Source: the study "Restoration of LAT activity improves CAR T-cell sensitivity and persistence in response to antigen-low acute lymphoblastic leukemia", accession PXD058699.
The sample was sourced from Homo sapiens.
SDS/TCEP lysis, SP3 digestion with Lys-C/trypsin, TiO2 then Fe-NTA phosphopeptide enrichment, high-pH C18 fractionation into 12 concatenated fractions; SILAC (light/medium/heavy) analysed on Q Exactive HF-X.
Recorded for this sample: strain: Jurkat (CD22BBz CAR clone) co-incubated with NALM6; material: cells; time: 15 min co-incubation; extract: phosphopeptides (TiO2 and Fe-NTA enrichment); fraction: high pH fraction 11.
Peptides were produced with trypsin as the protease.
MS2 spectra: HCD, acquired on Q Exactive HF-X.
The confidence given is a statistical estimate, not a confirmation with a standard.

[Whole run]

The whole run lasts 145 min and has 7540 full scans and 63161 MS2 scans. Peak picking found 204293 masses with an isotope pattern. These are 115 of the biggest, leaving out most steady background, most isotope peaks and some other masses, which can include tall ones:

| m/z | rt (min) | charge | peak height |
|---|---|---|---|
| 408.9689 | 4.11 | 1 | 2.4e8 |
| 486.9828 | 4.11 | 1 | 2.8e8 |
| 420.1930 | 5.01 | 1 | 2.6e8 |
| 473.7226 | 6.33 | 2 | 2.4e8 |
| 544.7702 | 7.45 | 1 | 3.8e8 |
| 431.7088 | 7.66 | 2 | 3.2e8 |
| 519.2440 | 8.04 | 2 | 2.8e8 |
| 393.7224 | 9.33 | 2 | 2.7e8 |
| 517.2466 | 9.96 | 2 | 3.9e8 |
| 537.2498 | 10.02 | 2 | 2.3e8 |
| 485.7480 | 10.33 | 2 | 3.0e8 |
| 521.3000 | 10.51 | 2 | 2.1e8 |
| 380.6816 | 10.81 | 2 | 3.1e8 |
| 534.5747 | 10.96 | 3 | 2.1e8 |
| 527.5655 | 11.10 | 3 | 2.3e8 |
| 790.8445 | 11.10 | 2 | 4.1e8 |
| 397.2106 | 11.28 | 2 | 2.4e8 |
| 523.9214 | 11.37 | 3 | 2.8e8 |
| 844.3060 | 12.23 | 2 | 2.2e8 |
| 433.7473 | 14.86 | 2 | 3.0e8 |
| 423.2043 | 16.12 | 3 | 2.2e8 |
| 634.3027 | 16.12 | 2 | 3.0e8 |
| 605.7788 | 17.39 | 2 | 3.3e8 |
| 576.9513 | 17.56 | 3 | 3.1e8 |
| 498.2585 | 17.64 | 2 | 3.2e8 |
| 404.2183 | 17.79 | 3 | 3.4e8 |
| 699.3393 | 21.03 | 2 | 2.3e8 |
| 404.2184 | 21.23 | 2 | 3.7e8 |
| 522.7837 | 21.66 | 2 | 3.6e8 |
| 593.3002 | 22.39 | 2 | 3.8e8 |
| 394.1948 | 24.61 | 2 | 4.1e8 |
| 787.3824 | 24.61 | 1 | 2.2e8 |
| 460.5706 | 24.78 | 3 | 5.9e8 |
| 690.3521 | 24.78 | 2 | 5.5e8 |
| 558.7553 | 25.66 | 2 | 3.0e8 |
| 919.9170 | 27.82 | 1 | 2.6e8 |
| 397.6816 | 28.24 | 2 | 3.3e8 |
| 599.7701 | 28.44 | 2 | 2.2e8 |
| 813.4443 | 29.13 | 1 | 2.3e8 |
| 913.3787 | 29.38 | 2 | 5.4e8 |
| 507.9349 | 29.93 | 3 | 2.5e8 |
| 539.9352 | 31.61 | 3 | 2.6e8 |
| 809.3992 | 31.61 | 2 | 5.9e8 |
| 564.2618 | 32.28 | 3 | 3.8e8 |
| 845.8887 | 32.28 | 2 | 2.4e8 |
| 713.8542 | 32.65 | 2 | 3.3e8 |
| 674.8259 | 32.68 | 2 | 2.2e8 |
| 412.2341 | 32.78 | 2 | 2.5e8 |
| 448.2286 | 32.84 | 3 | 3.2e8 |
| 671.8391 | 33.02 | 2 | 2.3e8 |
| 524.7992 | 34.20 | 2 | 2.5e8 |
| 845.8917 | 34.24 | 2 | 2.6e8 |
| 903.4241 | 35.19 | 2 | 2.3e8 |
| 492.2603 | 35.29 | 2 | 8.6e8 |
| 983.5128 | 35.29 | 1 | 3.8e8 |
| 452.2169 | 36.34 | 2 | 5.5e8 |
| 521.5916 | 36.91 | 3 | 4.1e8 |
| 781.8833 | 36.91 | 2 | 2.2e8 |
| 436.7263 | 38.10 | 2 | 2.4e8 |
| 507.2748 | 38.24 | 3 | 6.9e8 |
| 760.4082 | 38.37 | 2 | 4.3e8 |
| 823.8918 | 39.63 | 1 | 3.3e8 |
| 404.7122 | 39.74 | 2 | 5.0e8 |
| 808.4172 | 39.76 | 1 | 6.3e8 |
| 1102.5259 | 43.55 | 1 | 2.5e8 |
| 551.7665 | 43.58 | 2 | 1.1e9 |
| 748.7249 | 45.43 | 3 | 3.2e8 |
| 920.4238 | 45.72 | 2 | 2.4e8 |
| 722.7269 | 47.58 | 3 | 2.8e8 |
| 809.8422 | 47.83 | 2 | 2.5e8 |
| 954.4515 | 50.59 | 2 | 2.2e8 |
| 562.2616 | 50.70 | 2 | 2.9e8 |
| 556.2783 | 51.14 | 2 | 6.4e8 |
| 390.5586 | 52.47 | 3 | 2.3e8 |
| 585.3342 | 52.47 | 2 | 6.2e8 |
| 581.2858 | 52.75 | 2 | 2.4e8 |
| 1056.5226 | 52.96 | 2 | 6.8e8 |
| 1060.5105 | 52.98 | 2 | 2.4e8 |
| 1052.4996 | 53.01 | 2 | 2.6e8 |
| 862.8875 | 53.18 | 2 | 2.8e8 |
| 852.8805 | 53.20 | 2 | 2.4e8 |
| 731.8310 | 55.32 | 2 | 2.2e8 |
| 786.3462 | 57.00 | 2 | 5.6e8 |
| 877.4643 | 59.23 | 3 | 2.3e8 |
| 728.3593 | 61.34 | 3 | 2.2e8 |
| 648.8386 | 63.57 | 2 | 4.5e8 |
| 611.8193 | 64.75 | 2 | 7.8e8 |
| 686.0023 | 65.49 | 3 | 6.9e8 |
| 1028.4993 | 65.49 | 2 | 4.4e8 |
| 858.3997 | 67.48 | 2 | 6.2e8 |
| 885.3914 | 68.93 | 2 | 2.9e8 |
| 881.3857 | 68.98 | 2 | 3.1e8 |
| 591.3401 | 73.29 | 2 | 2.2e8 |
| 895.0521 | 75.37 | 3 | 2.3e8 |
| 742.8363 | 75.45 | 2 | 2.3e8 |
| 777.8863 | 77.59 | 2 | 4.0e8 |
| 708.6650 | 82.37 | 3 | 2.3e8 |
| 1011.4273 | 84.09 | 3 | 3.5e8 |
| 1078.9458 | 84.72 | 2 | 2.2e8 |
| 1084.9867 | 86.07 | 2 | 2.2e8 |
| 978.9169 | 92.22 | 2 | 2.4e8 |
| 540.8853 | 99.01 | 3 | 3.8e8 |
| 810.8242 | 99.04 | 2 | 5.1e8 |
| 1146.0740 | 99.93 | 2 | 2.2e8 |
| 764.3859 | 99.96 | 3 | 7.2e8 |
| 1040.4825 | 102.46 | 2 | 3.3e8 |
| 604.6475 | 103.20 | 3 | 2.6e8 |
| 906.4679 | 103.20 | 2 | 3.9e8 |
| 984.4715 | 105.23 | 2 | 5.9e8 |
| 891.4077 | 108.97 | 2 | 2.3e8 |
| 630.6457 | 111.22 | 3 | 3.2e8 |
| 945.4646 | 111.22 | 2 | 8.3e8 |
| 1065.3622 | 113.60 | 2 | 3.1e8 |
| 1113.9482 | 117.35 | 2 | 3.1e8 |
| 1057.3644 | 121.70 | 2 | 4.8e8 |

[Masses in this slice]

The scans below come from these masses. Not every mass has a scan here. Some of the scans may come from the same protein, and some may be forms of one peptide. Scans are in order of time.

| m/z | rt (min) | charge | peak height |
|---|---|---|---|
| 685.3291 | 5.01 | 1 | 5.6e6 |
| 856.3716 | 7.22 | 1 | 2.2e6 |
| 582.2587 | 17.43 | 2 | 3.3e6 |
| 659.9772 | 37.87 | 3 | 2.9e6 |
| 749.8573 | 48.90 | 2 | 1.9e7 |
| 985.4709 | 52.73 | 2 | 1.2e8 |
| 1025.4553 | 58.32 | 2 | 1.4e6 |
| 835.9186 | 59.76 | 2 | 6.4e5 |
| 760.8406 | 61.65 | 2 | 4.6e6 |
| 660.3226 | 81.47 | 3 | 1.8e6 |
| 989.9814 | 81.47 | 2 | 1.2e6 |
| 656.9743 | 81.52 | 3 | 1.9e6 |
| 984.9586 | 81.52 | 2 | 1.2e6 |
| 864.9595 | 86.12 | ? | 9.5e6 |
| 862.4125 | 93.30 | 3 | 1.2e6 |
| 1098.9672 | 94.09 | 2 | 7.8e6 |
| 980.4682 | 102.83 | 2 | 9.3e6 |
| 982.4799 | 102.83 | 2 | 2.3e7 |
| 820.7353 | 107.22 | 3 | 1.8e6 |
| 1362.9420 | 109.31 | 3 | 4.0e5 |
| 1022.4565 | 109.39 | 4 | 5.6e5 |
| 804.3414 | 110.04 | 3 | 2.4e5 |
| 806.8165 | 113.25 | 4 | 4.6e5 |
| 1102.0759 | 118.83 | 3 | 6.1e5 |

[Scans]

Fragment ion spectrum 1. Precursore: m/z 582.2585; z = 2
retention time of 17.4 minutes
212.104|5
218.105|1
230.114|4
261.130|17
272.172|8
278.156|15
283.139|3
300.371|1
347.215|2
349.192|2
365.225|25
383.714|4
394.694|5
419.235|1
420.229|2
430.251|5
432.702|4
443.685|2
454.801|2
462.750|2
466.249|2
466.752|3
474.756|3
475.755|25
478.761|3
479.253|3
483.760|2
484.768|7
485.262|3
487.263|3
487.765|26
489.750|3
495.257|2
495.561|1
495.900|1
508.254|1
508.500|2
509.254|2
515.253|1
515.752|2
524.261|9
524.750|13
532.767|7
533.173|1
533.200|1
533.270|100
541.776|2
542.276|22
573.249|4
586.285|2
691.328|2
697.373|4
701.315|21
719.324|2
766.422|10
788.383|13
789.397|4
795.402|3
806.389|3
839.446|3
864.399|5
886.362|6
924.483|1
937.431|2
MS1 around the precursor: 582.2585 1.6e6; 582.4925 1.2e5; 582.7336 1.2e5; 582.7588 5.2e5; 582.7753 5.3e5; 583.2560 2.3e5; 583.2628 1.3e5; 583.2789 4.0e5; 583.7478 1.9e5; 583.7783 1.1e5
Matched peaks: b2-NH3 (261.130), b2 (278.156), a3 (347.215), y3 (365.225), y7-H3PO4^2 (394.694), y7^2 (443.685), y8-H3PO4^2 (475.755), y8^2 (524.750), precursor-H3PO4^2 (533.270), precursor-H2O^2 (573.249), y6-H3PO4 (691.328), b6-H3PO4 (701.315), y7-H3PO4 (788.383), y7 (886.362)
First choice: DR[Label:13C(6)]PPC[Carbamidomethyl]S[Phospho]PSR[Label:13C(6)] - good / DR[Label:13C(6)]PPC[Carbamidomethyl]SPS[Phospho]R[Label:13C(6)] - speculative
From: Polypyrimidine tract-binding protein 3 (PTBP3, O95758)

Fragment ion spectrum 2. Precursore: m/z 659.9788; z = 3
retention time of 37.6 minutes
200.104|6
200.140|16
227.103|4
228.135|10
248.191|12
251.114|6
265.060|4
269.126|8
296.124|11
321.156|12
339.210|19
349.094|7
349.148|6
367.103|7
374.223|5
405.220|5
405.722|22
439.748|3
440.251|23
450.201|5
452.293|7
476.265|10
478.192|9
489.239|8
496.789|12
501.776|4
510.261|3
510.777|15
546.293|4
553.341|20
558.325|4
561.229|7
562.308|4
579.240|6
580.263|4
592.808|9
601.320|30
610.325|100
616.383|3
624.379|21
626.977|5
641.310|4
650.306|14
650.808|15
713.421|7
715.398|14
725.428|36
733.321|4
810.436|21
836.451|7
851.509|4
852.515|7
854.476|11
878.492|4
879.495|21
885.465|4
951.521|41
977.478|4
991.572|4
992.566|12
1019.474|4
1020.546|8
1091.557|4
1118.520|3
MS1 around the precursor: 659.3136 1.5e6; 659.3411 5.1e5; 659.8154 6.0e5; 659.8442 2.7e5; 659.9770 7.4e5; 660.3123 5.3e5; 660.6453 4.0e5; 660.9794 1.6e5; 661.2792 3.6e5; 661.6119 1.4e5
Matched peaks: no ion series assigned
First choice: not identified

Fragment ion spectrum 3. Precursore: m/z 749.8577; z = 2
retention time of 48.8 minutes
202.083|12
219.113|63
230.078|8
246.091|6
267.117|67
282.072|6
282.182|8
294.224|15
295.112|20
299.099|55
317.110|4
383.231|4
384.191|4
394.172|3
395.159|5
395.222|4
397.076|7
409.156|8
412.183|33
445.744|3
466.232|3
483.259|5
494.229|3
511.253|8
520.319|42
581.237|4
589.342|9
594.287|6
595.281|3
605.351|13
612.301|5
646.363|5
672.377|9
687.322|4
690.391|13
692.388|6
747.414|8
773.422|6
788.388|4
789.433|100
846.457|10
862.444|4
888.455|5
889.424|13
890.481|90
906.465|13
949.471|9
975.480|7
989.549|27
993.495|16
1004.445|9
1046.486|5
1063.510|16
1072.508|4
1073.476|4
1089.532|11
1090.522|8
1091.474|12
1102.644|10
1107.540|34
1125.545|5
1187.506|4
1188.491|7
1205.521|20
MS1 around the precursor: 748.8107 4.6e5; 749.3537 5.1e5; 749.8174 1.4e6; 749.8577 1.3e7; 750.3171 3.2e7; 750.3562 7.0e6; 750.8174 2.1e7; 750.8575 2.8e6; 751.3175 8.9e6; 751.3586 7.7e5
Matched peaks: a2 (202.083), b2 (230.078), b3-H3PO4 (299.099), y7^2 (395.222), b3 (397.076), b4-H3PO4 (412.183), y8^2 (445.744), b5-H3PO4 (511.253), y5 (605.351), b6-H3PO4 (612.301), y6 (692.388), y7 (789.433), y8 (890.481), y9 (989.549), y10 (1102.644)
First choice: NDS[Phospho]LVTPSPQQAR[Label:13C(6)] - firm
From: Isoform 2 of Mitochondrial fission factor (MFF, Q9GZY8-2)

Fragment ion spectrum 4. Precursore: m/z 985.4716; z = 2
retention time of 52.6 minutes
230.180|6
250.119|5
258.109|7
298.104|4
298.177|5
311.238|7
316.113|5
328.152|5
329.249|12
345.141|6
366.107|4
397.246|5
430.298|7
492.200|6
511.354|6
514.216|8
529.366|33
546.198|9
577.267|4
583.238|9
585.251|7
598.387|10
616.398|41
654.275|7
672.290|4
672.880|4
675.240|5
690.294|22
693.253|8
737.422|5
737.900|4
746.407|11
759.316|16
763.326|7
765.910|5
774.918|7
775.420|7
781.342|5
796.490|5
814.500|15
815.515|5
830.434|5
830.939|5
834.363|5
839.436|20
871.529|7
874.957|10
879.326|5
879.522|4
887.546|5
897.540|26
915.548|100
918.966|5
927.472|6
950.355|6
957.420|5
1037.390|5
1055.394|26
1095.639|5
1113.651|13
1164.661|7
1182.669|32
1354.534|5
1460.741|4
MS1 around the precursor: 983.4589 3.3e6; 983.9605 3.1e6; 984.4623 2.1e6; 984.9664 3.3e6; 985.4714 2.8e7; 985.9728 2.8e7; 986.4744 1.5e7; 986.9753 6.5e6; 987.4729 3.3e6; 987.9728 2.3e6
Matched peaks: b2 (230.180), int. GEA (258.109), int. EGE-H2O (298.104), int. PVT (298.177), b3-H2O (311.238), int. EGE (316.113), int. PTE (328.152), b3 (329.249), y4-H2O (345.141), int. PTS[Phospho] (366.107), int. PVTV (397.246), b4 (430.298), y5 (492.200), b5-H2O (511.354), int. PTEGE (514.216), b5 (529.366), int. PTEGEA (585.251), b6-H2O (598.387), b6 (616.398), y7-H2O (672.290), y7 (690.294), int. PTS[Phospho]PTE (693.253), y8-H3PO4 (759.316), b8-H2O (796.490), b8 (814.500), a9 (887.546), b9-H2O (897.540), b9 (915.548), y10-H3PO4 (957.420), y10-H2O (1037.390), y10 (1055.394), b11-H2O (1095.639), b11 (1113.651), b12-H3PO4 (1182.669), y13 (1354.534), b14-H2O (1460.741)
First choice: K[Label:2H(4)]PVTVSPTTPTS[Phospho]PTEGEAS - firm
From: Cytoplasmic dynein 1 light intermediate chain 1 (DYNC1LI1, Q9Y6G9)

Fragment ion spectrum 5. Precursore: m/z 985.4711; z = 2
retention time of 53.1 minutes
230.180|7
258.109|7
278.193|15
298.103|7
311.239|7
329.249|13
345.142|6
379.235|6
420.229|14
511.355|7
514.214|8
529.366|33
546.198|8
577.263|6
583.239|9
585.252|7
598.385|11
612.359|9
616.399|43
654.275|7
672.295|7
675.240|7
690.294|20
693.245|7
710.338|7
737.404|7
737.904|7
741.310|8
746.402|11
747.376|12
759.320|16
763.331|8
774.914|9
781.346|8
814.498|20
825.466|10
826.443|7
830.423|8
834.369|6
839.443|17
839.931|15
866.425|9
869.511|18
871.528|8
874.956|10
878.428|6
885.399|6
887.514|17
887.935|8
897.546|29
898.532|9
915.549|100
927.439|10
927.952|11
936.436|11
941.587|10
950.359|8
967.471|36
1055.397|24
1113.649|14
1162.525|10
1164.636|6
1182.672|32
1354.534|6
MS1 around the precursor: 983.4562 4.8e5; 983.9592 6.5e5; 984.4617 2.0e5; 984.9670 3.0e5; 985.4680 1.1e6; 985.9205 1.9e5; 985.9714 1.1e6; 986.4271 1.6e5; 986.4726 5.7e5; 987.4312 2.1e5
The same precursor as scan 4 and at about the same time. The peaks in common include scan 4's b5, b6, b8, b9, b11, y7, y10 and y13.
Matched peaks: b2 (230.180), int. GEA (258.109), b3-H2O (311.239), b3 (329.249), y4-H2O (345.142), b5-H2O (511.355), int. PTEGE (514.214), b5 (529.366), int. PTEGEA (585.252), b6-H2O (598.385), b6 (616.399), y7 (690.294), y8-H3PO4 (759.320), b8 (814.498), b9 (915.549), y10 (1055.397), b11 (1113.649), b12-H3PO4 (1182.672), y13 (1354.534)
First choice: K[Label:2H(4)]PVTVSPTTPTS[Phospho]PTEGEAS - good
From: Cytoplasmic dynein 1 light intermediate chain 1 (DYNC1LI1, Q9Y6G9)

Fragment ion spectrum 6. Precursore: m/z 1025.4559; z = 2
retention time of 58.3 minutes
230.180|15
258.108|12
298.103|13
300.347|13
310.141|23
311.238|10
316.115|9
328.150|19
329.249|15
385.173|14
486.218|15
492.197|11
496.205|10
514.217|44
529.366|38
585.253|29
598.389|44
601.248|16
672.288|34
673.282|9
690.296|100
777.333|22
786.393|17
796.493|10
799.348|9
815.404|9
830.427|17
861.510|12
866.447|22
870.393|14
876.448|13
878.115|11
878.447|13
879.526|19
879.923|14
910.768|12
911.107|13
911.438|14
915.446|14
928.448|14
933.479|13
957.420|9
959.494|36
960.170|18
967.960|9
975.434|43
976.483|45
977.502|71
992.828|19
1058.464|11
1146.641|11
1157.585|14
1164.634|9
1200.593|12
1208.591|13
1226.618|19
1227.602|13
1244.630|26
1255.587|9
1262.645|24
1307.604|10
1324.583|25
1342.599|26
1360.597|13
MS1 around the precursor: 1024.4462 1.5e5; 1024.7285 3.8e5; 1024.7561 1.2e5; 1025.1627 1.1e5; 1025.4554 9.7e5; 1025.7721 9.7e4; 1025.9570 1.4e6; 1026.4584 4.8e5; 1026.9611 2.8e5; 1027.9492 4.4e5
Against scan 4, the neutral mass is about 79.97 Da heavier. The peaks in common include scan 4's b2, b3, b5, y5 and y7.
Matched peaks: b2 (230.180), int. GEA (258.108), int. EGE-H2O (298.103), int. PTE-H2O (310.141), b3-H2O (311.238), int. EGE (316.115), int. PTE (328.150), b3 (329.249), int. PTEG (385.173), y5 (492.197), int. PTEGE (514.217), b5 (529.366), int. PTEGEA (585.253), b6-H3PO4 (598.389), y7-H2O (672.288), y7 (690.296), y8 (777.333), b8-H3PO4 (796.493), b8-H2O (876.448), y10-H2O (957.420), y10 (975.434), precursor-H3PO4^2 (976.483), b9-H3PO4 (977.502), b9-NH3 (1058.464), b11-H2O (1255.587), b12-H3PO4 (1262.645), b12-H2O (1342.599), b12 (1360.597)
First choice: K[Label:2H(4)]PVTVS[Phospho]PTT[Phospho]PTSPTEGEAS - good / K[Label:2H(4)]PVTVS[Phospho]PT[Phospho]TPTSPTEGEAS - speculative
From: Cytoplasmic dynein 1 light intermediate chain 1 (DYNC1LI1, Q9Y6G9)

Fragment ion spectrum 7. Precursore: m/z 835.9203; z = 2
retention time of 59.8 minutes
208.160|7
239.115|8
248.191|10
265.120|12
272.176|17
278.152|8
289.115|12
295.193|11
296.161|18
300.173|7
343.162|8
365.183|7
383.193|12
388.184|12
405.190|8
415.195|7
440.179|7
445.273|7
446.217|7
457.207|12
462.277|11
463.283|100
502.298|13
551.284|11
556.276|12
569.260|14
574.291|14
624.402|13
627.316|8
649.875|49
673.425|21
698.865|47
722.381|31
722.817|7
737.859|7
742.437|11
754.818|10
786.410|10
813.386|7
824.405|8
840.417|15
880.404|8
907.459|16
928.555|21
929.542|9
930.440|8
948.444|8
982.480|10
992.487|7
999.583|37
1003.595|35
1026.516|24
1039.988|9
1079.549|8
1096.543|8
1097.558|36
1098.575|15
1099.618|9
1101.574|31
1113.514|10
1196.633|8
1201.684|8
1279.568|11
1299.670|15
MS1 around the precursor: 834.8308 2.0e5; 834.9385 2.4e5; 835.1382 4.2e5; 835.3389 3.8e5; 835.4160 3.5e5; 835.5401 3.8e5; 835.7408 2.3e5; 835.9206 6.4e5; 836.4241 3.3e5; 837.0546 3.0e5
Matched peaks: int. SSN (289.115), y3 (295.193), b4-H2O (343.162), int. VSSN (388.184), y5-H2O (445.273), b5-H2O (457.207), y5 (463.283), b6-H2O (556.276), b6 (574.291), b7-H2O (627.316), y7 (673.425), y8-H3PO4 (742.437), y8 (840.417), y10-H3PO4 (928.555), y11-H3PO4 (999.583), y10 (1026.516), y11-H2O (1079.549), y11 (1097.558), y12 (1196.633)
First choice: SVSSNVASVS[Phospho]PIPAGSK[Label:2H(4)] - good
From: Cytoplasmic dynein 1 light intermediate chain 1 (DYNC1LI1, Q9Y6G9)

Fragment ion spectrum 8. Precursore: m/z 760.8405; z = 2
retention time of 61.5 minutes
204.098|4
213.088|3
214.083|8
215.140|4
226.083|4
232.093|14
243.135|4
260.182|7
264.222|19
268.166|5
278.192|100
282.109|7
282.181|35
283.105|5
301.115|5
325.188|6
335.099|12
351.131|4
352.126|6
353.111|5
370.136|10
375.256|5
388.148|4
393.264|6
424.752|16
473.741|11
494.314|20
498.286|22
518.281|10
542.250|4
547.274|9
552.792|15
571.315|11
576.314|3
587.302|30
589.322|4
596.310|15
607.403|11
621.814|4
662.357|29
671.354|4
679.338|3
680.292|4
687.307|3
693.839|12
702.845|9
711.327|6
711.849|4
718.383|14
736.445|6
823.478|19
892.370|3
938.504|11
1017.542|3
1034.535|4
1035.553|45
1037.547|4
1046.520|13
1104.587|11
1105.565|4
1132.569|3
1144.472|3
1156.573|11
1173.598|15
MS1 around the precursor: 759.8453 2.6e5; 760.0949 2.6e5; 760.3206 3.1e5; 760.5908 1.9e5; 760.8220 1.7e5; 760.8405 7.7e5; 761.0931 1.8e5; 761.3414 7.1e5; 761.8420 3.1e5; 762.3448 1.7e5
Matched peaks: a3 (204.098), b3-H2O (214.083), b3 (232.093), y2 (264.222), b4-H2O (301.115), y3-H2O (375.256), b5-H3PO4 (388.148), y3 (393.264), y4 (494.314), y9^2 (518.281), int. PDSEI (542.250), y10-H3PO4^2 (552.792), y11-H3PO4^2 (596.310), y5 (607.403), y12-NH3^2 (680.292), precursor-H3PO4^2 (711.849), y6 (736.445), y7 (823.478), y8 (938.504), y9-H2O (1017.542), y9 (1035.553), y10-H3PO4 (1104.587)
First choice: SGSSS[Phospho]PDSEITELK[Label:2H(4)] - firm
From: CTP synthase 1 (CTPS1, P17812)

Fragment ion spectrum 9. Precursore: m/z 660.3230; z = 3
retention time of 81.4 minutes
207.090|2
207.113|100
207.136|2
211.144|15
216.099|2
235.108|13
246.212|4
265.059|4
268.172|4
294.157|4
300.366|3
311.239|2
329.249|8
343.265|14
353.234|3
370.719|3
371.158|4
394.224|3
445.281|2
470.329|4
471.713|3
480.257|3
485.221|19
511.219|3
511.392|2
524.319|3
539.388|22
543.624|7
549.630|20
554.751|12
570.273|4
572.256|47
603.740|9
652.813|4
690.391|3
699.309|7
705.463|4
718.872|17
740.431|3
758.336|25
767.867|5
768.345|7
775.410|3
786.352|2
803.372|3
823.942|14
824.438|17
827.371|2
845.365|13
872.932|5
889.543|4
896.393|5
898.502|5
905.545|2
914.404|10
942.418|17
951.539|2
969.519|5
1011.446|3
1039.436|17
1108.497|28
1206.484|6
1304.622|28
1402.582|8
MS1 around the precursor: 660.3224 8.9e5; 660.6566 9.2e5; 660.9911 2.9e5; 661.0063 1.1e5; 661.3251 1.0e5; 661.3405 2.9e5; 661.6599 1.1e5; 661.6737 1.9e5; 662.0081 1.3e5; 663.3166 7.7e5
Matched peaks: a2 (207.113), int. PI (211.144), b2 (235.108), int. IK[Label:2H(4)] (246.212), int. PS[Phospho] (265.059), int. K[Label:2H(4)]PV (329.249), int. PIK[Label:2H(4)] (343.265), y6-NH3^2 (371.158), y8^2 (471.713), y4 (485.221), int. PIK[Label:2H(4)]PV (539.388), y10-H3PO4^2 (554.751), y5 (572.256), y10^2 (603.740), y12-H3PO4^2 (652.813), y13-H3PO4^2 (718.872), y6 (758.336), y13^2 (767.867), y14-H3PO4^2 (775.410), y15-H3PO4^2 (823.942), y15-H3PO4^2 13C (824.438), y7-H2O (827.371), y7 (845.365), y15^2 (872.932), y8 (942.418), y9-H3PO4 (1011.446), y10-H3PO4 (1108.497), y10 (1206.484), y12-H3PO4 (1304.622), y12 (1402.582)
First choice: SFPIK[Label:2H(4)]PVPS[Phospho]PSWSGSC[Carbamidomethyl]R[Label:13C(6)] - firm
From: Sentrin-specific protease 1 (SENP1, Q9P0U3)

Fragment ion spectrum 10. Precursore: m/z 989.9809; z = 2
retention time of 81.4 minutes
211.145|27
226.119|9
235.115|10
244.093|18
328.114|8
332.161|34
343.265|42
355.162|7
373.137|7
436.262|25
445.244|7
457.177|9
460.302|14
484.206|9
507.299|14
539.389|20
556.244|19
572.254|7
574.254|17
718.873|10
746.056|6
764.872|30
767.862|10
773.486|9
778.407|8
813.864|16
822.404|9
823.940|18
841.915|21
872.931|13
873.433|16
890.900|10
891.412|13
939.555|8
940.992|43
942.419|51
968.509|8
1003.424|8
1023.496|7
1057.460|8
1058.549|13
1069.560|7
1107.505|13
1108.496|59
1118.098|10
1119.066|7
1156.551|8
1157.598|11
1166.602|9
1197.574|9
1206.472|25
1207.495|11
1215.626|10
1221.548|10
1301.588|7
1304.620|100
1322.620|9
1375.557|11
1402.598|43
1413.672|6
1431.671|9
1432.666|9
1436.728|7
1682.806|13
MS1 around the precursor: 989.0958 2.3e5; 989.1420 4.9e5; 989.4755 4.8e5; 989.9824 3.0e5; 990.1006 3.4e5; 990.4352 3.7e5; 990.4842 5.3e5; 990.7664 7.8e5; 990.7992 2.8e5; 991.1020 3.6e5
The same neutral mass as scan 9, at another charge and at about the same time. Recurring here: scan 9's y5, y8, y10, y12, y13^2 and y15^2.
Matched peaks: int. PI (211.145), b3 (332.161), int. PIK[Label:2H(4)] (343.265), b4 (445.244), int. PIK[Label:2H(4)]PV (539.389), y5 (572.254), y13-H3PO4^2 (718.873), y13^2 (767.862), b7 (773.486), y15-H3PO4^2 (823.940), y15^2 (872.931), y15^2 13C (873.433), b16-H2O^2 (890.900), b16-NH3^2 (891.412), b9-H3PO4 (939.555), precursor-H3PO4^2 (940.992), y8 (942.419), y10-H3PO4 (1108.496), y10 (1206.472), y12-H3PO4 (1304.620), y12 (1402.598), y13-H3PO4 (1436.728)
First choice: SFPIK[Label:2H(4)]PVPS[Phospho]PSWSGSC[Carbamidomethyl]R[Label:13C(6)] - good
From: Sentrin-specific protease 1 (SENP1, Q9P0U3)

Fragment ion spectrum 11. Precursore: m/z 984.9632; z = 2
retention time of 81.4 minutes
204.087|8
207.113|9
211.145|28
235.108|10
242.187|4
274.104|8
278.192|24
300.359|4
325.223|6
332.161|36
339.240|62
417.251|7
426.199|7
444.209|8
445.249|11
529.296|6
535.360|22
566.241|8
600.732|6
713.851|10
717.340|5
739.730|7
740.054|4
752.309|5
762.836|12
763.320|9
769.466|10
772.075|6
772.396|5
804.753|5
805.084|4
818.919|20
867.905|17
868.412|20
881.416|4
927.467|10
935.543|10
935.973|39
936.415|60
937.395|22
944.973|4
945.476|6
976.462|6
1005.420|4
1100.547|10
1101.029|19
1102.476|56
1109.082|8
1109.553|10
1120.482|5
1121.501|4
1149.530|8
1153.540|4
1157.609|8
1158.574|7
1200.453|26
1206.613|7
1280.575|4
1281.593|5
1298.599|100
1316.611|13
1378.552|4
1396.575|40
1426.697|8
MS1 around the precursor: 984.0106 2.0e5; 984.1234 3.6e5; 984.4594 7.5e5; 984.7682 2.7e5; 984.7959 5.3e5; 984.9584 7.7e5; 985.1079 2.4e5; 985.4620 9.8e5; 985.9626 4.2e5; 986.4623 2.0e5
Relative to scan 9, the neutral mass is about 10.04 Da lighter. Shared peaks include scan 9's b2. Shifted by that mass, divided by the ion's charge: that scan's y13^2 to 762.836, y15^2 to 867.905.
Matched peaks: a2 (207.113), int. PI (211.145), b2 (235.108), int. IK (242.187), int. KPV (325.223), b3 (332.161), int. PIK (339.240), a4 (417.251), b4 (445.249), int. PIKPV (535.360), y5 (566.241), y10^2 (600.732), y13-H3PO4^2 (713.851), y6 (752.309), y13^2 (762.836), b7 (769.466), y15-H3PO4^2 (818.919), y15^2 (867.905), y15^2 13C (868.412), b9-H3PO4 (935.543), precursor-H3PO4^2 (935.973), y8 (936.415), y9-H3PO4 (1005.420), y10-H3PO4 (1102.476), y10 (1200.453), y12-H3PO4 (1298.599), y12-H2O (1378.552), y12 (1396.575), y13-H3PO4 (1426.697)
First choice: SFPIKPVPS[Phospho]PSWSGSC[Carbamidomethyl]R - firm
From: Sentrin-specific protease 1 (SENP1, Q9P0U3)

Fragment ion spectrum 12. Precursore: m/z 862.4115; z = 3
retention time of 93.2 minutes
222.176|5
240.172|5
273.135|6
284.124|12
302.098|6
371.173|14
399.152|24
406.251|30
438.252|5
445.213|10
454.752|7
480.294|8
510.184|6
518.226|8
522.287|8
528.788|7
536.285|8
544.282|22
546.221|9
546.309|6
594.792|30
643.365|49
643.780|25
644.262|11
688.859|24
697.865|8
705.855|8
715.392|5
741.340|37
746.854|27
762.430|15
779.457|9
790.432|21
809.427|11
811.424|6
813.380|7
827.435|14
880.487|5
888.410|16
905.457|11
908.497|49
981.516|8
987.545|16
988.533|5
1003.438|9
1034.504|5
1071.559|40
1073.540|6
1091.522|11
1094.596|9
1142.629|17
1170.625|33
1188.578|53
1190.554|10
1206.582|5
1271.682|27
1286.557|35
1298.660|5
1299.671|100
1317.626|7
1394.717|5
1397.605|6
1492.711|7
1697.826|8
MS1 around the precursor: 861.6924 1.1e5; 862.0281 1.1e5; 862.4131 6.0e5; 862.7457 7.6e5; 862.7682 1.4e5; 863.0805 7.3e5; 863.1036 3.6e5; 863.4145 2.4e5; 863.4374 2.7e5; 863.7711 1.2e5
Matched peaks: int. EPG (284.124), int. GED (302.098), y6^2 (371.173), int. PGED (399.152), y3 (406.251), b7^2 (454.752), b8^2 (536.285), int. PGEDF (546.221), y5-H3PO4 (546.309), y11-H3PO4^2 (594.792), y6-H3PO4 (643.365), y11^2 (643.780), y6 (741.340), b6-NH3 (762.430), b6 (779.457), y7-H3PO4 (790.432), y7 (888.410), y8-H3PO4 (905.457), b7 (908.497), y8 (1003.438), y9-H3PO4 (1034.504), b8 (1071.559), y10-H3PO4 (1091.522), a9 (1142.629), b9 (1170.625), y11-H3PO4 (1188.578), a10 (1271.682), y11 (1286.557), b10 (1299.671), y12-H3PO4 (1317.626), b14 (1697.826)
First choice: LIR[Label:13C(6)]DFQEYVEPGEDFPAS[Phospho]PQR[Label:13C(6)] - firm
From: Cytoplasmic dynein 1 light intermediate chain 1 (DYNC1LI1, Q9Y6G9)

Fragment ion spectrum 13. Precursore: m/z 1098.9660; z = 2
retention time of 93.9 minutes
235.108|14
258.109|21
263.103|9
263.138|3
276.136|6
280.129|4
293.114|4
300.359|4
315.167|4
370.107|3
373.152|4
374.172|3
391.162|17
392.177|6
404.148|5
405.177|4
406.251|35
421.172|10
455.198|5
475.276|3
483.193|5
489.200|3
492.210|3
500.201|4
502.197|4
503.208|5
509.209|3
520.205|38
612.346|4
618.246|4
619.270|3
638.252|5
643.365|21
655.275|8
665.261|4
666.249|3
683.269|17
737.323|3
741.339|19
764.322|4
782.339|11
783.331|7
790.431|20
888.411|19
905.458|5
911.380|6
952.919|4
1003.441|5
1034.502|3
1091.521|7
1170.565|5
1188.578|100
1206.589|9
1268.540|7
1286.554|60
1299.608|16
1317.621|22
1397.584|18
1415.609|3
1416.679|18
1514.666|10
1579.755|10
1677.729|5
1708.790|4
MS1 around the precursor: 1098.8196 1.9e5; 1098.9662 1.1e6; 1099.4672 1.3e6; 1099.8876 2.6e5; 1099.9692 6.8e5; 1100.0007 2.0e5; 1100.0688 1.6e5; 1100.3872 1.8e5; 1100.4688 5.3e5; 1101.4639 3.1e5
Compared with scan 12, the neutral mass is about 388.30 Da lighter. Shared peaks include scan 12's y3, y6, y7, y8 and y11. Shifted by that mass: that scan's b6 to 391.162 (b3 here), b7 to 520.205 (b4 here), b8 to 683.269 (b5 here), b9 to 782.339 (b6 here), b10 to 911.380 (b7 here).
Matched peaks: a2 (235.108), int. QE (258.109), b2 (263.103), int. YV (263.138), int. FQ (276.136), int. EY (293.114), b3-H2O (373.152), b3 (391.162), int. FQE (405.177), y3 (406.251), int. QEY (421.172), y4-H3PO4 (475.276), int. EDFP (489.200), a4 (492.210), b4-H2O (502.197), b4 (520.205), y6-H3PO4 (643.365), a5 (655.275), b5-H2O (665.261), b5 (683.269), y6 (741.339), b6-H2O (764.322), b6 (782.339), y7-H3PO4 (790.431), y7 (888.411), y8-H3PO4 (905.458), b7 (911.380), y8 (1003.441), y9-H3PO4 (1034.502), y10-H3PO4 (1091.521), y11-H3PO4 (1188.578), y11-H2O (1268.540), y11 (1286.554), y12-H3PO4 (1317.621), y12-H2O (1397.584), y12 (1415.609), y13-H3PO4 (1416.679), y13 (1514.666), y14-H3PO4 (1579.755), y14 (1677.729), y15-H3PO4 (1708.790)
First choice: DFQEYVEPGEDFPAS[Phospho]PQR[Label:13C(6)] - firm
From: Cytoplasmic dynein 1 light intermediate chain 1 (DYNC1LI1, Q9Y6G9)

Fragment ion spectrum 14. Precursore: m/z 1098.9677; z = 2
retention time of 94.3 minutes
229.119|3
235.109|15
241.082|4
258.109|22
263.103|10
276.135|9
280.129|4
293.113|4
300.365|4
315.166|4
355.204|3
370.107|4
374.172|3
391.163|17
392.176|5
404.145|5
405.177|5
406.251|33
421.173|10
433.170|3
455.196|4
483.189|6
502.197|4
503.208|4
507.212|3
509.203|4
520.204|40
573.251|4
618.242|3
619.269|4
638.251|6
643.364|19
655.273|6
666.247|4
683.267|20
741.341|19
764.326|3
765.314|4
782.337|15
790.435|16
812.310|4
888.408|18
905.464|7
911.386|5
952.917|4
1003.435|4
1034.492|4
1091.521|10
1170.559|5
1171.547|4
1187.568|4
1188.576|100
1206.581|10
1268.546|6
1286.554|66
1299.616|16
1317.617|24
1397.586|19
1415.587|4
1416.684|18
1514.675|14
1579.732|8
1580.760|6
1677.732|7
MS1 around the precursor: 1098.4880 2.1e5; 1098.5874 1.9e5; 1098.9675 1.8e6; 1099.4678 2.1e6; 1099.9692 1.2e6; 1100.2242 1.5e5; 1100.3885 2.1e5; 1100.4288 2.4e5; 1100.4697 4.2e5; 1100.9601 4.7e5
Same precursor as scan 13 and at about the same time. The peaks in common include scan 13's y3, y6, y7, y8, y11, y12, y13 and y14.
Matched peaks: int. VE (229.119), a2 (235.109), int. QE (258.109), b2 (263.103), int. FQ (276.135), int. EY (293.113), b3 (391.163), int. FQE (405.177), y3 (406.251), int. QEY (421.173), b4-H2O (502.197), b4 (520.204), y4 (573.251), y6-H3PO4 (643.364), a5 (655.273), b5-NH3 (666.247), b5 (683.267), y6 (741.341), b6-H2O (764.326), b6-NH3 (765.314), b6 (782.337), y7-H3PO4 (790.435), y7 (888.408), y8-H3PO4 (905.464), b7 (911.386), y8 (1003.435), y9-H3PO4 (1034.492), y10-H3PO4 (1091.521), y11-H3PO4 (1188.576), y11-H2O (1268.546), y11 (1286.554), y12-H3PO4 (1317.617), y12-H2O (1397.586), y12 (1415.587), y13-H3PO4 (1416.684), y13 (1514.675), y14 (1677.732)
First choice: DFQEYVEPGEDFPAS[Phospho]PQR[Label:13C(6)] - firm
From: Cytoplasmic dynein 1 light intermediate chain 1 (DYNC1LI1, Q9Y6G9)

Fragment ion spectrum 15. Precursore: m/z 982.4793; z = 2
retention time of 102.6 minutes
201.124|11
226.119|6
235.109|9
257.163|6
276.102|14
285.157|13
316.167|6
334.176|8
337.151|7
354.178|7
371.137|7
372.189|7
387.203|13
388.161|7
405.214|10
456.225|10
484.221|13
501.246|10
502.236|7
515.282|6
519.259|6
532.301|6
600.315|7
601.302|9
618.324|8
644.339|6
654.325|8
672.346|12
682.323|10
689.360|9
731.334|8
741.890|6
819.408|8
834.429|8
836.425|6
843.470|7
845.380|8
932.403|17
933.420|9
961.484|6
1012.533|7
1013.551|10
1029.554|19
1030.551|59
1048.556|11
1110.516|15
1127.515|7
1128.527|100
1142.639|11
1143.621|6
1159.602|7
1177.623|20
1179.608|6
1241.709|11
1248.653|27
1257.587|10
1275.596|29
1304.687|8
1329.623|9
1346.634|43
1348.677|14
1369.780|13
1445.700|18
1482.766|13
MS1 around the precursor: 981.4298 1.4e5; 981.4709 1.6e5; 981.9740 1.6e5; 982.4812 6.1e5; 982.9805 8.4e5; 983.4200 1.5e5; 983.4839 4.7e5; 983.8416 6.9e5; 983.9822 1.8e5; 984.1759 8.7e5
Matched peaks: int. IS (201.124), int. SF (235.109), a3 (257.163), b3 (285.157), int. AFP (316.167), int. SFV (334.176), b4-H2O (354.178), b4 (372.189), int. SFVA (405.214), b5-H2O (501.246), b5-NH3 (502.236), b5 (519.259), y5-H3PO4 (532.301), b6-H2O (600.315), b6-NH3 (601.302), b6 (618.324), b7-NH3 (672.346), b7 (689.360), y6 (731.334), b8-NH3 (819.408), y8-H3PO4 (834.429), b8 (836.425), y7 (845.380), y8 (932.403), y10-H3PO4 (1030.551), y10-H2O (1110.516), y10 (1128.527), y11-H3PO4 (1177.623), y12-H3PO4 (1248.653), y11-H2O (1257.587), y11 (1275.596), y12-NH3 (1329.623), y12 (1346.634), y13 (1445.700)
First choice: GNISFVAFPVSNTNS[Phospho]PTK[Label:2H(4)] - tentative / GNISFVAFPVSNTNSPT[Phospho]K[Label:2H(4)] - tentative
From: Transcription factor Dp-2 (TFDP2, Q14188)

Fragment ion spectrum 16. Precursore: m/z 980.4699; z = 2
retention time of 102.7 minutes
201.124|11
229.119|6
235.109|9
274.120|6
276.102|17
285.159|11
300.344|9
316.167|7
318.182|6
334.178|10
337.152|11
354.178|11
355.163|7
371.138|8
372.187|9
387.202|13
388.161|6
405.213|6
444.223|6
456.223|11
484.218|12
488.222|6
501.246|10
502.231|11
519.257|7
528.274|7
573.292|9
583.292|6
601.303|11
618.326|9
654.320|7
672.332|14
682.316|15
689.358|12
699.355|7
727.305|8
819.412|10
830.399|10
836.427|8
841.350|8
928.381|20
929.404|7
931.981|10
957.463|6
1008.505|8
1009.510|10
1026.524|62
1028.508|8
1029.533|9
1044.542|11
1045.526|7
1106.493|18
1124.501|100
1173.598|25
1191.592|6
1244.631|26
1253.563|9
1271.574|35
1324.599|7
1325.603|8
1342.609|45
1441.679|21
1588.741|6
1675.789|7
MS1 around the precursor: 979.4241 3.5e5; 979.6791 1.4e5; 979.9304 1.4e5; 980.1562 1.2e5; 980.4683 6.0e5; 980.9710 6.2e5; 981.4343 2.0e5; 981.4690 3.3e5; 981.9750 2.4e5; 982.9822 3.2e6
Matched peaks: int. IS (201.124), int. SF (235.109), b3 (285.159), int. AFP (316.167), int. FVA (318.182), int. SFV (334.178), b4-H2O (354.178), b4-NH3 (355.163), b4 (372.187), int. SFVA (405.213), b5-H2O (501.246), b5-NH3 (502.231), b5 (519.257), y5-H3PO4 (528.274), b6-NH3 (601.303), b6 (618.326), b7-NH3 (672.332), b7 (689.358), y6 (727.305), b8-NH3 (819.412), y8-H3PO4 (830.399), b8 (836.427), y7 (841.350), y8 (928.381), y10-H3PO4 (1026.524), y10-H2O (1106.493), y10 (1124.501), y11-H3PO4 (1173.598), y12-H3PO4 (1244.631), y11-H2O (1253.563), y11 (1271.574), y12-H2O (1324.599), y12-H2O 13C (1325.603), y12 (1342.609), y13 (1441.679), y14 (1588.741), y15 (1675.789)
First choice: GNISFVAFPVSNTNS[Phospho]PTK - tentative / GNISFVAFPVSNTNSPT[Phospho]K - tentative
From: Transcription factor Dp-2 (TFDP2, Q14188)

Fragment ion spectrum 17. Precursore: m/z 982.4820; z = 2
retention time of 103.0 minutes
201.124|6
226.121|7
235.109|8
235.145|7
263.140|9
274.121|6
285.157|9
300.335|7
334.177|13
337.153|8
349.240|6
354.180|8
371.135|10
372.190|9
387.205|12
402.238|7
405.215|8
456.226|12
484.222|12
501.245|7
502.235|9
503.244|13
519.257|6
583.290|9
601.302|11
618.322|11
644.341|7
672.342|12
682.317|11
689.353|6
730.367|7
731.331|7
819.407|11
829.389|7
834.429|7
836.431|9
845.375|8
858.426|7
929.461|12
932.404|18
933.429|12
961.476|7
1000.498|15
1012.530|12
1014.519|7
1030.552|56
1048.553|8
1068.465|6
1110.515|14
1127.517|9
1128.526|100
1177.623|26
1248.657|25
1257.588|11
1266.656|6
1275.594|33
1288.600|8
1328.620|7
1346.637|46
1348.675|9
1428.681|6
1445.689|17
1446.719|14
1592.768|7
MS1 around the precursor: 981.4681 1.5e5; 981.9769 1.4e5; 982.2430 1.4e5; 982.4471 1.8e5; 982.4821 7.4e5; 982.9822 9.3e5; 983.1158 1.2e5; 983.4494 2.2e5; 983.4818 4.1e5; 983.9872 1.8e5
Matched peaks: int. IS (201.124), int. SF (235.109), b3 (285.157), int. SFV (334.177), y3 (349.240), b4-H2O (354.180), b4 (372.190), int. SFVA (405.215), b5-H2O (501.245), b5-NH3 (502.235), b5 (519.257), b6-NH3 (601.302), b6 (618.322), b7-NH3 (672.342), b7 (689.353), y6 (731.331), b8-NH3 (819.407), y8-H3PO4 (834.429), b8 (836.431), y7 (845.375), y8 (932.404), y10-H3PO4 (1030.552), y10-H2O (1110.515), y10 (1128.526), y11-H3PO4 (1177.623), y12-H3PO4 (1248.657), y11-H2O (1257.588), y11 (1275.594), y12-H2O (1328.620), y12 (1346.637), y13-NH3 (1428.681), y13 (1445.689), y14 (1592.768)
First choice: GNISFVAFPVSNTNS[Phospho]PTK[Label:2H(4)] - good / GNISFVAFPVSNT[Phospho]NSPTK[Label:2H(4)] - speculative
From: Transcription factor Dp-2 (TFDP2, Q14188)

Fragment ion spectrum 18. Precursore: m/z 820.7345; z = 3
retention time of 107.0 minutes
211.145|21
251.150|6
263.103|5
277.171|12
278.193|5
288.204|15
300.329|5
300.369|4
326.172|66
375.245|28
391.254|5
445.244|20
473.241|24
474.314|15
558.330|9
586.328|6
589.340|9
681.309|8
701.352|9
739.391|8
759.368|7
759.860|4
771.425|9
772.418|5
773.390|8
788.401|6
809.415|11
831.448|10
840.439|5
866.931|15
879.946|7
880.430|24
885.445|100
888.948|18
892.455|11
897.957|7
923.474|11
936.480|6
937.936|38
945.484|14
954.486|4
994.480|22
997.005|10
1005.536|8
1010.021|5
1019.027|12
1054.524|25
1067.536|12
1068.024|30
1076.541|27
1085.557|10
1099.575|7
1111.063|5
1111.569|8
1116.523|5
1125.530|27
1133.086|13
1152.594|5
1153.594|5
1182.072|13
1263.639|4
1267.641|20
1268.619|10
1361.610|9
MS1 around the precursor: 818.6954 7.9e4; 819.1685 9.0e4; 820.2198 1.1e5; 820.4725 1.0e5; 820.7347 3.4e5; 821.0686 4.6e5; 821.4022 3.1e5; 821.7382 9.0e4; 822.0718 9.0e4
Matched peaks: b2 (211.145), int. DF (263.103), y2 (288.204), b3 (326.172), a4 (445.244), b4 (473.241), a5 (558.330), b5 (586.328), y11^2 (681.309), b6 (701.352), b13-H3PO4^2 (739.391), y12^2 (759.368), y6 (788.401), y14^2 (880.430), y7 (885.445), y15-H3PO4^2 (888.948), y15^2 (937.936), y16-H3PO4^2 (945.484), y16^2 (994.480), y17-H3PO4^2 (1019.027), y17^2 (1068.024), y18-H3PO4^2 (1076.541), b9 (1099.575), y18-H2O^2 (1116.523), y18^2 (1125.530), y19-H3PO4^2 (1133.086), y19^2 (1182.072), y11-H3PO4 (1263.639), y11 (1361.610)
First choice: PLDFLDLERPPTT[Phospho]PQNEEIR - fair / PLDFLDLERPPT[Phospho]TPQNEEIR - speculative
From: Isoform 2 of Mitochondrial fission factor (MFF, Q9GZY8-2) (or a close relative)

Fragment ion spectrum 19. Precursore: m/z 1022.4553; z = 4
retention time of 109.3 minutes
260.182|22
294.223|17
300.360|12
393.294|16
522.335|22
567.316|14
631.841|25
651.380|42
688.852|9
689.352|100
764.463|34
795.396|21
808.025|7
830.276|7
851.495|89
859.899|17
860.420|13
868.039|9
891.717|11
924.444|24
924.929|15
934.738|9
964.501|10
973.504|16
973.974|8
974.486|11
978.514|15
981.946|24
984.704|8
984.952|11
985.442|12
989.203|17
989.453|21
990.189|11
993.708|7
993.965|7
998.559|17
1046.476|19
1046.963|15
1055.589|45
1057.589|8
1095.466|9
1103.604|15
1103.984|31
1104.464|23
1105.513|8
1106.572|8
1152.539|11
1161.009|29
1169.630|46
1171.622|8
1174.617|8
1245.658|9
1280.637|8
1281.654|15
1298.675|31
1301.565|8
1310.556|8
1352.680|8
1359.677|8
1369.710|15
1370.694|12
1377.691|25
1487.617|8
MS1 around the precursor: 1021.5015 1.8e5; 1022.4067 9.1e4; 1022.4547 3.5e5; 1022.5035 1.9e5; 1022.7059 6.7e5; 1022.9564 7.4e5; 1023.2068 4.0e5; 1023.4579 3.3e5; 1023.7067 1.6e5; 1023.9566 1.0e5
Matched peaks: b2 (260.182), y2 (294.223), y3 (393.294), y4 (522.335), b9^2 (567.316), b10^2 (631.841), y5 (651.380), b11^2 (689.352), y6 (764.463), b13^2 (795.396), b20^3 (808.025), y7 (851.495), b15^2 (924.444), b16^2 (981.946), y8 (998.559), b17^2 (1046.476), y9 (1055.589), b18-NH3^2 (1095.466), b18^2 (1103.984), b19^2 (1161.009), y10 (1169.630), b10-NH3 (1245.658), y11-NH3 (1281.654), y11 (1298.675), b22-H3PO4^2 (1310.556), y12-NH3 (1352.680), b11-H2O (1359.677), y12 (1369.710), b11 (1377.691)
First choice: R[Label:13C(6)]PWR[Label:13C(6)]PEEAVEDPDEEDEDNTS[Phospho]EAENGFSLEEVLR[Label:13C(6)] - fair / R[Label:13C(6)]PWR[Label:13C(6)]PEEAVEDPDEEDEDNT[Phospho]SEAENGFSLEEVLR[Label:13C(6)] - speculative
From: CCAAT/enhancer-binding protein zeta (CEBPZ, Q03701)

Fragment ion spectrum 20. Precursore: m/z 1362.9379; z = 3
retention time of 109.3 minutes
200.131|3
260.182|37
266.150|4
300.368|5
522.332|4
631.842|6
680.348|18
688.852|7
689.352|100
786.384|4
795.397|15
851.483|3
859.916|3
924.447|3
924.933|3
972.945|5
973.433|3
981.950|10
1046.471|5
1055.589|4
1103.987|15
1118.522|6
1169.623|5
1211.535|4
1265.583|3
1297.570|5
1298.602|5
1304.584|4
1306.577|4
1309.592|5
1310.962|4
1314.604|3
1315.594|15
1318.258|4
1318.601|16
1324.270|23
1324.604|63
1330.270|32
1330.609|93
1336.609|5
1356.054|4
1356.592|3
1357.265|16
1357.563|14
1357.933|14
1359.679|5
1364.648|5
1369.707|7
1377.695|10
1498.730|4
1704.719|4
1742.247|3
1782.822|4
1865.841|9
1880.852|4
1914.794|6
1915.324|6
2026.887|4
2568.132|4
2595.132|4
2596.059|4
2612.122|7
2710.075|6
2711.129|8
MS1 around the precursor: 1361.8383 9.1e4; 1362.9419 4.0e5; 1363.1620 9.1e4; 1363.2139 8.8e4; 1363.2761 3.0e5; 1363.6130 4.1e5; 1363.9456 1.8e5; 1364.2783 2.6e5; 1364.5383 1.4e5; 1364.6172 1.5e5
Matched peaks: b2 (260.182), y4 (522.332), b10^2 (631.842), b11-H2O^2 (680.348), b11^2 (689.352), b13-H2O^2 (786.384), b13^2 (795.397), y7 (851.483), b14^2 (859.916), b15^2 (924.447), b16-H2O^2 (972.945), b16-NH3^2 (973.433), b16^2 (981.950), b17^2 (1046.471), y9 (1055.589), b18^2 (1103.987), y10 (1169.623), b20^2 (1211.535), y23-H3PO4^2 (1306.577), precursor-H3PO4^3 (1330.270), precursor-H3PO4^3 13C (1330.609), precursor-NH3^3 (1357.265), b11-H2O (1359.679), y12 (1369.707), b11 (1377.695), y13 (1498.730), y16 (1880.852), y22-NH3 (2596.059), y23-H3PO4 (2612.122), y23 (2710.075)
First choice: R[Label:13C(6)]PWR[Label:13C(6)]PEEAVEDPDEEDEDNTS[Phospho]EAENGFSLEEVLR[Label:13C(6)] - good / R[Label:13C(6)]PWR[Label:13C(6)]PEEAVEDPDEEDEDNT[Phospho]SEAENGFSLEEVLR[Label:13C(6)] - speculative
From: CCAAT/enhancer-binding protein zeta (CEBPZ, Q03701)

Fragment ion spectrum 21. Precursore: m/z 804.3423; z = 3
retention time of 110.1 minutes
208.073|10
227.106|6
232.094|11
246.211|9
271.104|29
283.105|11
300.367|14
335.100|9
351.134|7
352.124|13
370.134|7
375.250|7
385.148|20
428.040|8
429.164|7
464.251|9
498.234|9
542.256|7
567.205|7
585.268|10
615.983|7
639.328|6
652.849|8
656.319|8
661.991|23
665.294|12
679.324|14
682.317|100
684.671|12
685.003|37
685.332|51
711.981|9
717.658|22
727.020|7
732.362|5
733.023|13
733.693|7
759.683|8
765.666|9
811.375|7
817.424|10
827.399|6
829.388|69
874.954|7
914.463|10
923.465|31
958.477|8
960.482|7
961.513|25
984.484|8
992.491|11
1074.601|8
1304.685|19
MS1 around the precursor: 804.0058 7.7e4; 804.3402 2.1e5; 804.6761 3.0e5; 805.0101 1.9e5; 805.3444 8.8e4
Matched peaks: b3 (232.094), int. LK[Label:2H(4)] (246.211), y2 (271.104), y3 (385.148), int. PDSE (429.164), y4 (498.234), y5 (585.268), y11^2 (652.849), y6-NH3 (665.294), y6 (682.317), y7-H2O (811.375), y14^2 (817.424), y7 (829.388), y16-H2O^2 (914.463), y16^2 (923.465), y8 (961.513), y9 (1074.601), y11 (1304.685)
First choice: SGSS[Phospho]S[Phospho]PDSEITELK[Label:2H(4)]FPSINHD - fair / SGS[Phospho]SS[Phospho]PDSEITELK[Label:2H(4)]FPSINHD - speculative / S[Phospho]GSSS[Phospho]PDSEITELK[Label:2H(4)]FPSINHD - speculative
From: CTP synthase 1 (CTPS1, P17812)

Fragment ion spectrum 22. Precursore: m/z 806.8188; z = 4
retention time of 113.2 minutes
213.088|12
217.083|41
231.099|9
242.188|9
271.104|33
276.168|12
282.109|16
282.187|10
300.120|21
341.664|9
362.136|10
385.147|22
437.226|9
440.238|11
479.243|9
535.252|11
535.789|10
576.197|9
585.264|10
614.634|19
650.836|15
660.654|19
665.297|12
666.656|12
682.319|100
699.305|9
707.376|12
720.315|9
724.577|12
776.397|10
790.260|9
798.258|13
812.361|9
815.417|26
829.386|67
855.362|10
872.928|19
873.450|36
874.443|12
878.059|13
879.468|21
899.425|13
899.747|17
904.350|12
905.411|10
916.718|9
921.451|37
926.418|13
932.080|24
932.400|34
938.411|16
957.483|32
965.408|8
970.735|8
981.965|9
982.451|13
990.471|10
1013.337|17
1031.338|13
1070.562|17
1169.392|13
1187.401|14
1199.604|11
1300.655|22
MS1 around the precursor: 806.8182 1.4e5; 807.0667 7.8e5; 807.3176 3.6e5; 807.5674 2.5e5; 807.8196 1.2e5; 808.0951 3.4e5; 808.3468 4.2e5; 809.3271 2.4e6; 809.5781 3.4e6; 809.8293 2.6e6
Matched peaks: int. PD (213.088), b2 (217.083), int. TE (231.099), int. LK (242.188), y2 (271.104), int. PDS-H2O (282.109), int. PDS (300.120), y6^2 (341.664), b3-H2O (362.136), y3 (385.147), y8^2 (479.243), y9^2 (535.789), y5 (585.264), y16^3 (614.634), y11^2 (650.836), y6-NH3 (665.297), y6 (682.319), y18^3 (699.305), y12^2 (707.376), y7-NH3 (812.361), y14^2 (815.417), y7 (829.386), y15^2 (872.928), y16^2 (921.451), y8 (957.483), b17^2 (1013.337), b9-H3PO4 (1031.338), y9 (1070.562), y10 (1199.604), y11 (1300.655)
First choice: DTYSDRS[Phospho]GS[Phospho]SS[Phospho]PDSEITELKFPSINHD - speculative / DTYS[Phospho]DRSGS[Phospho]SS[Phospho]PDSEITELKFPSINHD - speculative / DTYS[Phospho]DRS[Phospho]GSSS[Phospho]PDSEITELKFPSINHD - speculative / DTYSDRSGS[Phospho]S[Phospho]S[Phospho]PDSEITELKFPSINHD - speculative
From: CTP synthase 1 (CTPS1, P17812), if the peptide is right

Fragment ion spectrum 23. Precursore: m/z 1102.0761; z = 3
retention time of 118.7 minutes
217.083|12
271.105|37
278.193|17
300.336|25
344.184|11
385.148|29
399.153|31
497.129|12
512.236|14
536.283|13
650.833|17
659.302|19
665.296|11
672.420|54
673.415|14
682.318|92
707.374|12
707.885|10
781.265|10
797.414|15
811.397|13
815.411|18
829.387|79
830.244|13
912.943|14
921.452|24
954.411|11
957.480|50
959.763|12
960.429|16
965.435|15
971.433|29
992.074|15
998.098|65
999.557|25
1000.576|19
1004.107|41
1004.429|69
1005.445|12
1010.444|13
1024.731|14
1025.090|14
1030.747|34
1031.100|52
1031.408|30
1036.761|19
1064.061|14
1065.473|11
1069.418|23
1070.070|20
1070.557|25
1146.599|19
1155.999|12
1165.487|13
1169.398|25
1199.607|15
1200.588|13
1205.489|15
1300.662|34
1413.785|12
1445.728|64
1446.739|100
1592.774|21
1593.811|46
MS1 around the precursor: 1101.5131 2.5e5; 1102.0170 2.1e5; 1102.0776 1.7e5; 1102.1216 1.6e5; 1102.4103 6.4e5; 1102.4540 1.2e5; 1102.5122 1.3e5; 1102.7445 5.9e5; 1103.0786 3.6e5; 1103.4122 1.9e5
Matched peaks: b2 (217.083), y2 (271.105), int. EIT (344.184), y3 (385.148), y11^2 (650.833), y6-NH3 (665.296), y6 (682.318), y12^2 (707.374), y14^2 (815.411), y7 (829.387), y16-NH3^2 (912.943), y16^2 (921.452), y8 (957.480), precursor-H3PO4^3 (1069.418), y9 (1070.557), y10 (1199.607), y11 (1300.662)
First choice: DTYS[Phospho]DRS[Phospho]GS[Phospho]SS[Phospho]PDSEITELKFPSINHD - tentative / DTYS[Phospho]DRS[Phospho]GS[Phospho]S[Phospho]SPDSEITELKFPSINHD - speculative / DTY[Phospho]S[Phospho]DRS[Phospho]GSSS[Phospho]PDSEITELKFPSINHD - speculative / DTY[Phospho]S[Phospho]DRSGS[Phospho]SS[Phospho]PDSEITELKFPSINHD - speculative
From: CTP synthase 1 (CTPS1, P17812), if the peptide is right

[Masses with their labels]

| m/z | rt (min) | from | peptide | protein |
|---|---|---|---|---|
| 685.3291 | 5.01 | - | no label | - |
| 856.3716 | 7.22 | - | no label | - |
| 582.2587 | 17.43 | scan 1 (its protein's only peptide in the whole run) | DR[Label:13C(6)]PPC[Carbamidomethyl]S[Phospho]PSR[Label:13C(6)] (site uncertain) | PTBP3 (rests on one peptide) |
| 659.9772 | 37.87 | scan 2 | no label | - |
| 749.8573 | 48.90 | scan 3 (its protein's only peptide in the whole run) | NDS[Phospho]LVTPSPQQAR[Label:13C(6)] | MFF (rests on one peptide) |
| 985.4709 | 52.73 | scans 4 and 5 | K[Label:2H(4)]PVTVSPTTPTS[Phospho]PTEGEAS | DYNC1LI1 |
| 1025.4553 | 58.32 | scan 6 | K[Label:2H(4)]PVTVS[Phospho]PTT[Phospho]PTSPTEGEAS (site uncertain) | DYNC1LI1 |
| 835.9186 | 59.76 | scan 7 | SVSSNVASVS[Phospho]PIPAGSK[Label:2H(4)] | DYNC1LI1 |
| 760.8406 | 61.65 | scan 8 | SGSSS[Phospho]PDSEITELK[Label:2H(4)] | CTPS1 |
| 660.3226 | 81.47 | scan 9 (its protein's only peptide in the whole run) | SFPIK[Label:2H(4)]PVPS[Phospho]PSWSGSC[Carbamidomethyl]R[Label:13C(6)] | SENP1 (rests on one peptide) |
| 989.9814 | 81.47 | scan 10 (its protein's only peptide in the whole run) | SFPIK[Label:2H(4)]PVPS[Phospho]PSWSGSC[Carbamidomethyl]R[Label:13C(6)] | SENP1 (rests on one peptide) |
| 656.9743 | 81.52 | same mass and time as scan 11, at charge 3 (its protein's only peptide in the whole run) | SFPIKPVPS[Phospho]PSWSGSC[Carbamidomethyl]R | SENP1 (rests on one peptide) |
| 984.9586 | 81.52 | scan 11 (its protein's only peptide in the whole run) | SFPIKPVPS[Phospho]PSWSGSC[Carbamidomethyl]R | SENP1 (rests on one peptide) |
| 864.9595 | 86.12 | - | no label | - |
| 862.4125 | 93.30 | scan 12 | LIR[Label:13C(6)]DFQEYVEPGEDFPAS[Phospho]PQR[Label:13C(6)] | DYNC1LI1 |
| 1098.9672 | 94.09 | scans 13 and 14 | DFQEYVEPGEDFPAS[Phospho]PQR[Label:13C(6)] | DYNC1LI1 |
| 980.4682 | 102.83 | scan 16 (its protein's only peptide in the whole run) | GNISFVAFPVSNTNS[Phospho]PTK (site uncertain) | TFDP2 (rests on one peptide) |
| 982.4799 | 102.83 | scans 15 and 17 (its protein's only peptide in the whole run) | GNISFVAFPVSNTNS[Phospho]PTK[Label:2H(4)] (site uncertain) | TFDP2 (rests on one peptide) |
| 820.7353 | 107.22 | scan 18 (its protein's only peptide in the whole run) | PLDFLDLERPPTT[Phospho]PQNEEIR (site uncertain) | MFF (or a close relative) (rests on one peptide) |
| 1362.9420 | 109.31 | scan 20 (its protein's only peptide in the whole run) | R[Label:13C(6)]PWR[Label:13C(6)]PEEAVEDPDEEDEDNTS[Phospho]EAENGFSLEEVLR[Label:13C(6)] (site uncertain) | CEBPZ (rests on one peptide) |
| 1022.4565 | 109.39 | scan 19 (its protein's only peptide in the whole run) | R[Label:13C(6)]PWR[Label:13C(6)]PEEAVEDPDEEDEDNTS[Phospho]EAENGFSLEEVLR[Label:13C(6)] (site uncertain) | CEBPZ (rests on one peptide) |
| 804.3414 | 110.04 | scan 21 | SGSS[Phospho]S[Phospho]PDSEITELK[Label:2H(4)]FPSINHD (site uncertain) | CTPS1 |
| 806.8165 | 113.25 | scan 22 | DTYSDRS[Phospho]GS[Phospho]SS[Phospho]PDSEITELKFPSINHD (only a guess) | CTPS1, if the peptide is right |
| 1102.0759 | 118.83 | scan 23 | DTYS[Phospho]DRS[Phospho]GS[Phospho]SS[Phospho]PDSEITELKFPSINHD (only a guess) | CTPS1, if the peptide is right |

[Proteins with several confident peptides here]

- Scans 3 and 18: 2 peptides of Isoform 2 of Mitochondrial fission factor (MFF, Q9GZY8-2). These scans cover residues 100-119 and 144-156 of its 291 residues. 1 of the peptides could also come from a close relative.
- Scans 4, 5, 6, 7, 12, 13 and 14: 4 peptides of Cytoplasmic dynein 1 light intermediate chain 1 (DYNC1LI1, Q9Y6G9). These scans cover residues 190-210, 412-428 and 505-523 of its 523 residues.
- Scans 8 and 21: 2 peptides of CTP synthase 1 (CTPS1, P17812). These scans cover residues 571-591 of its 591 residues. Scans 22 and 23 may belong here too.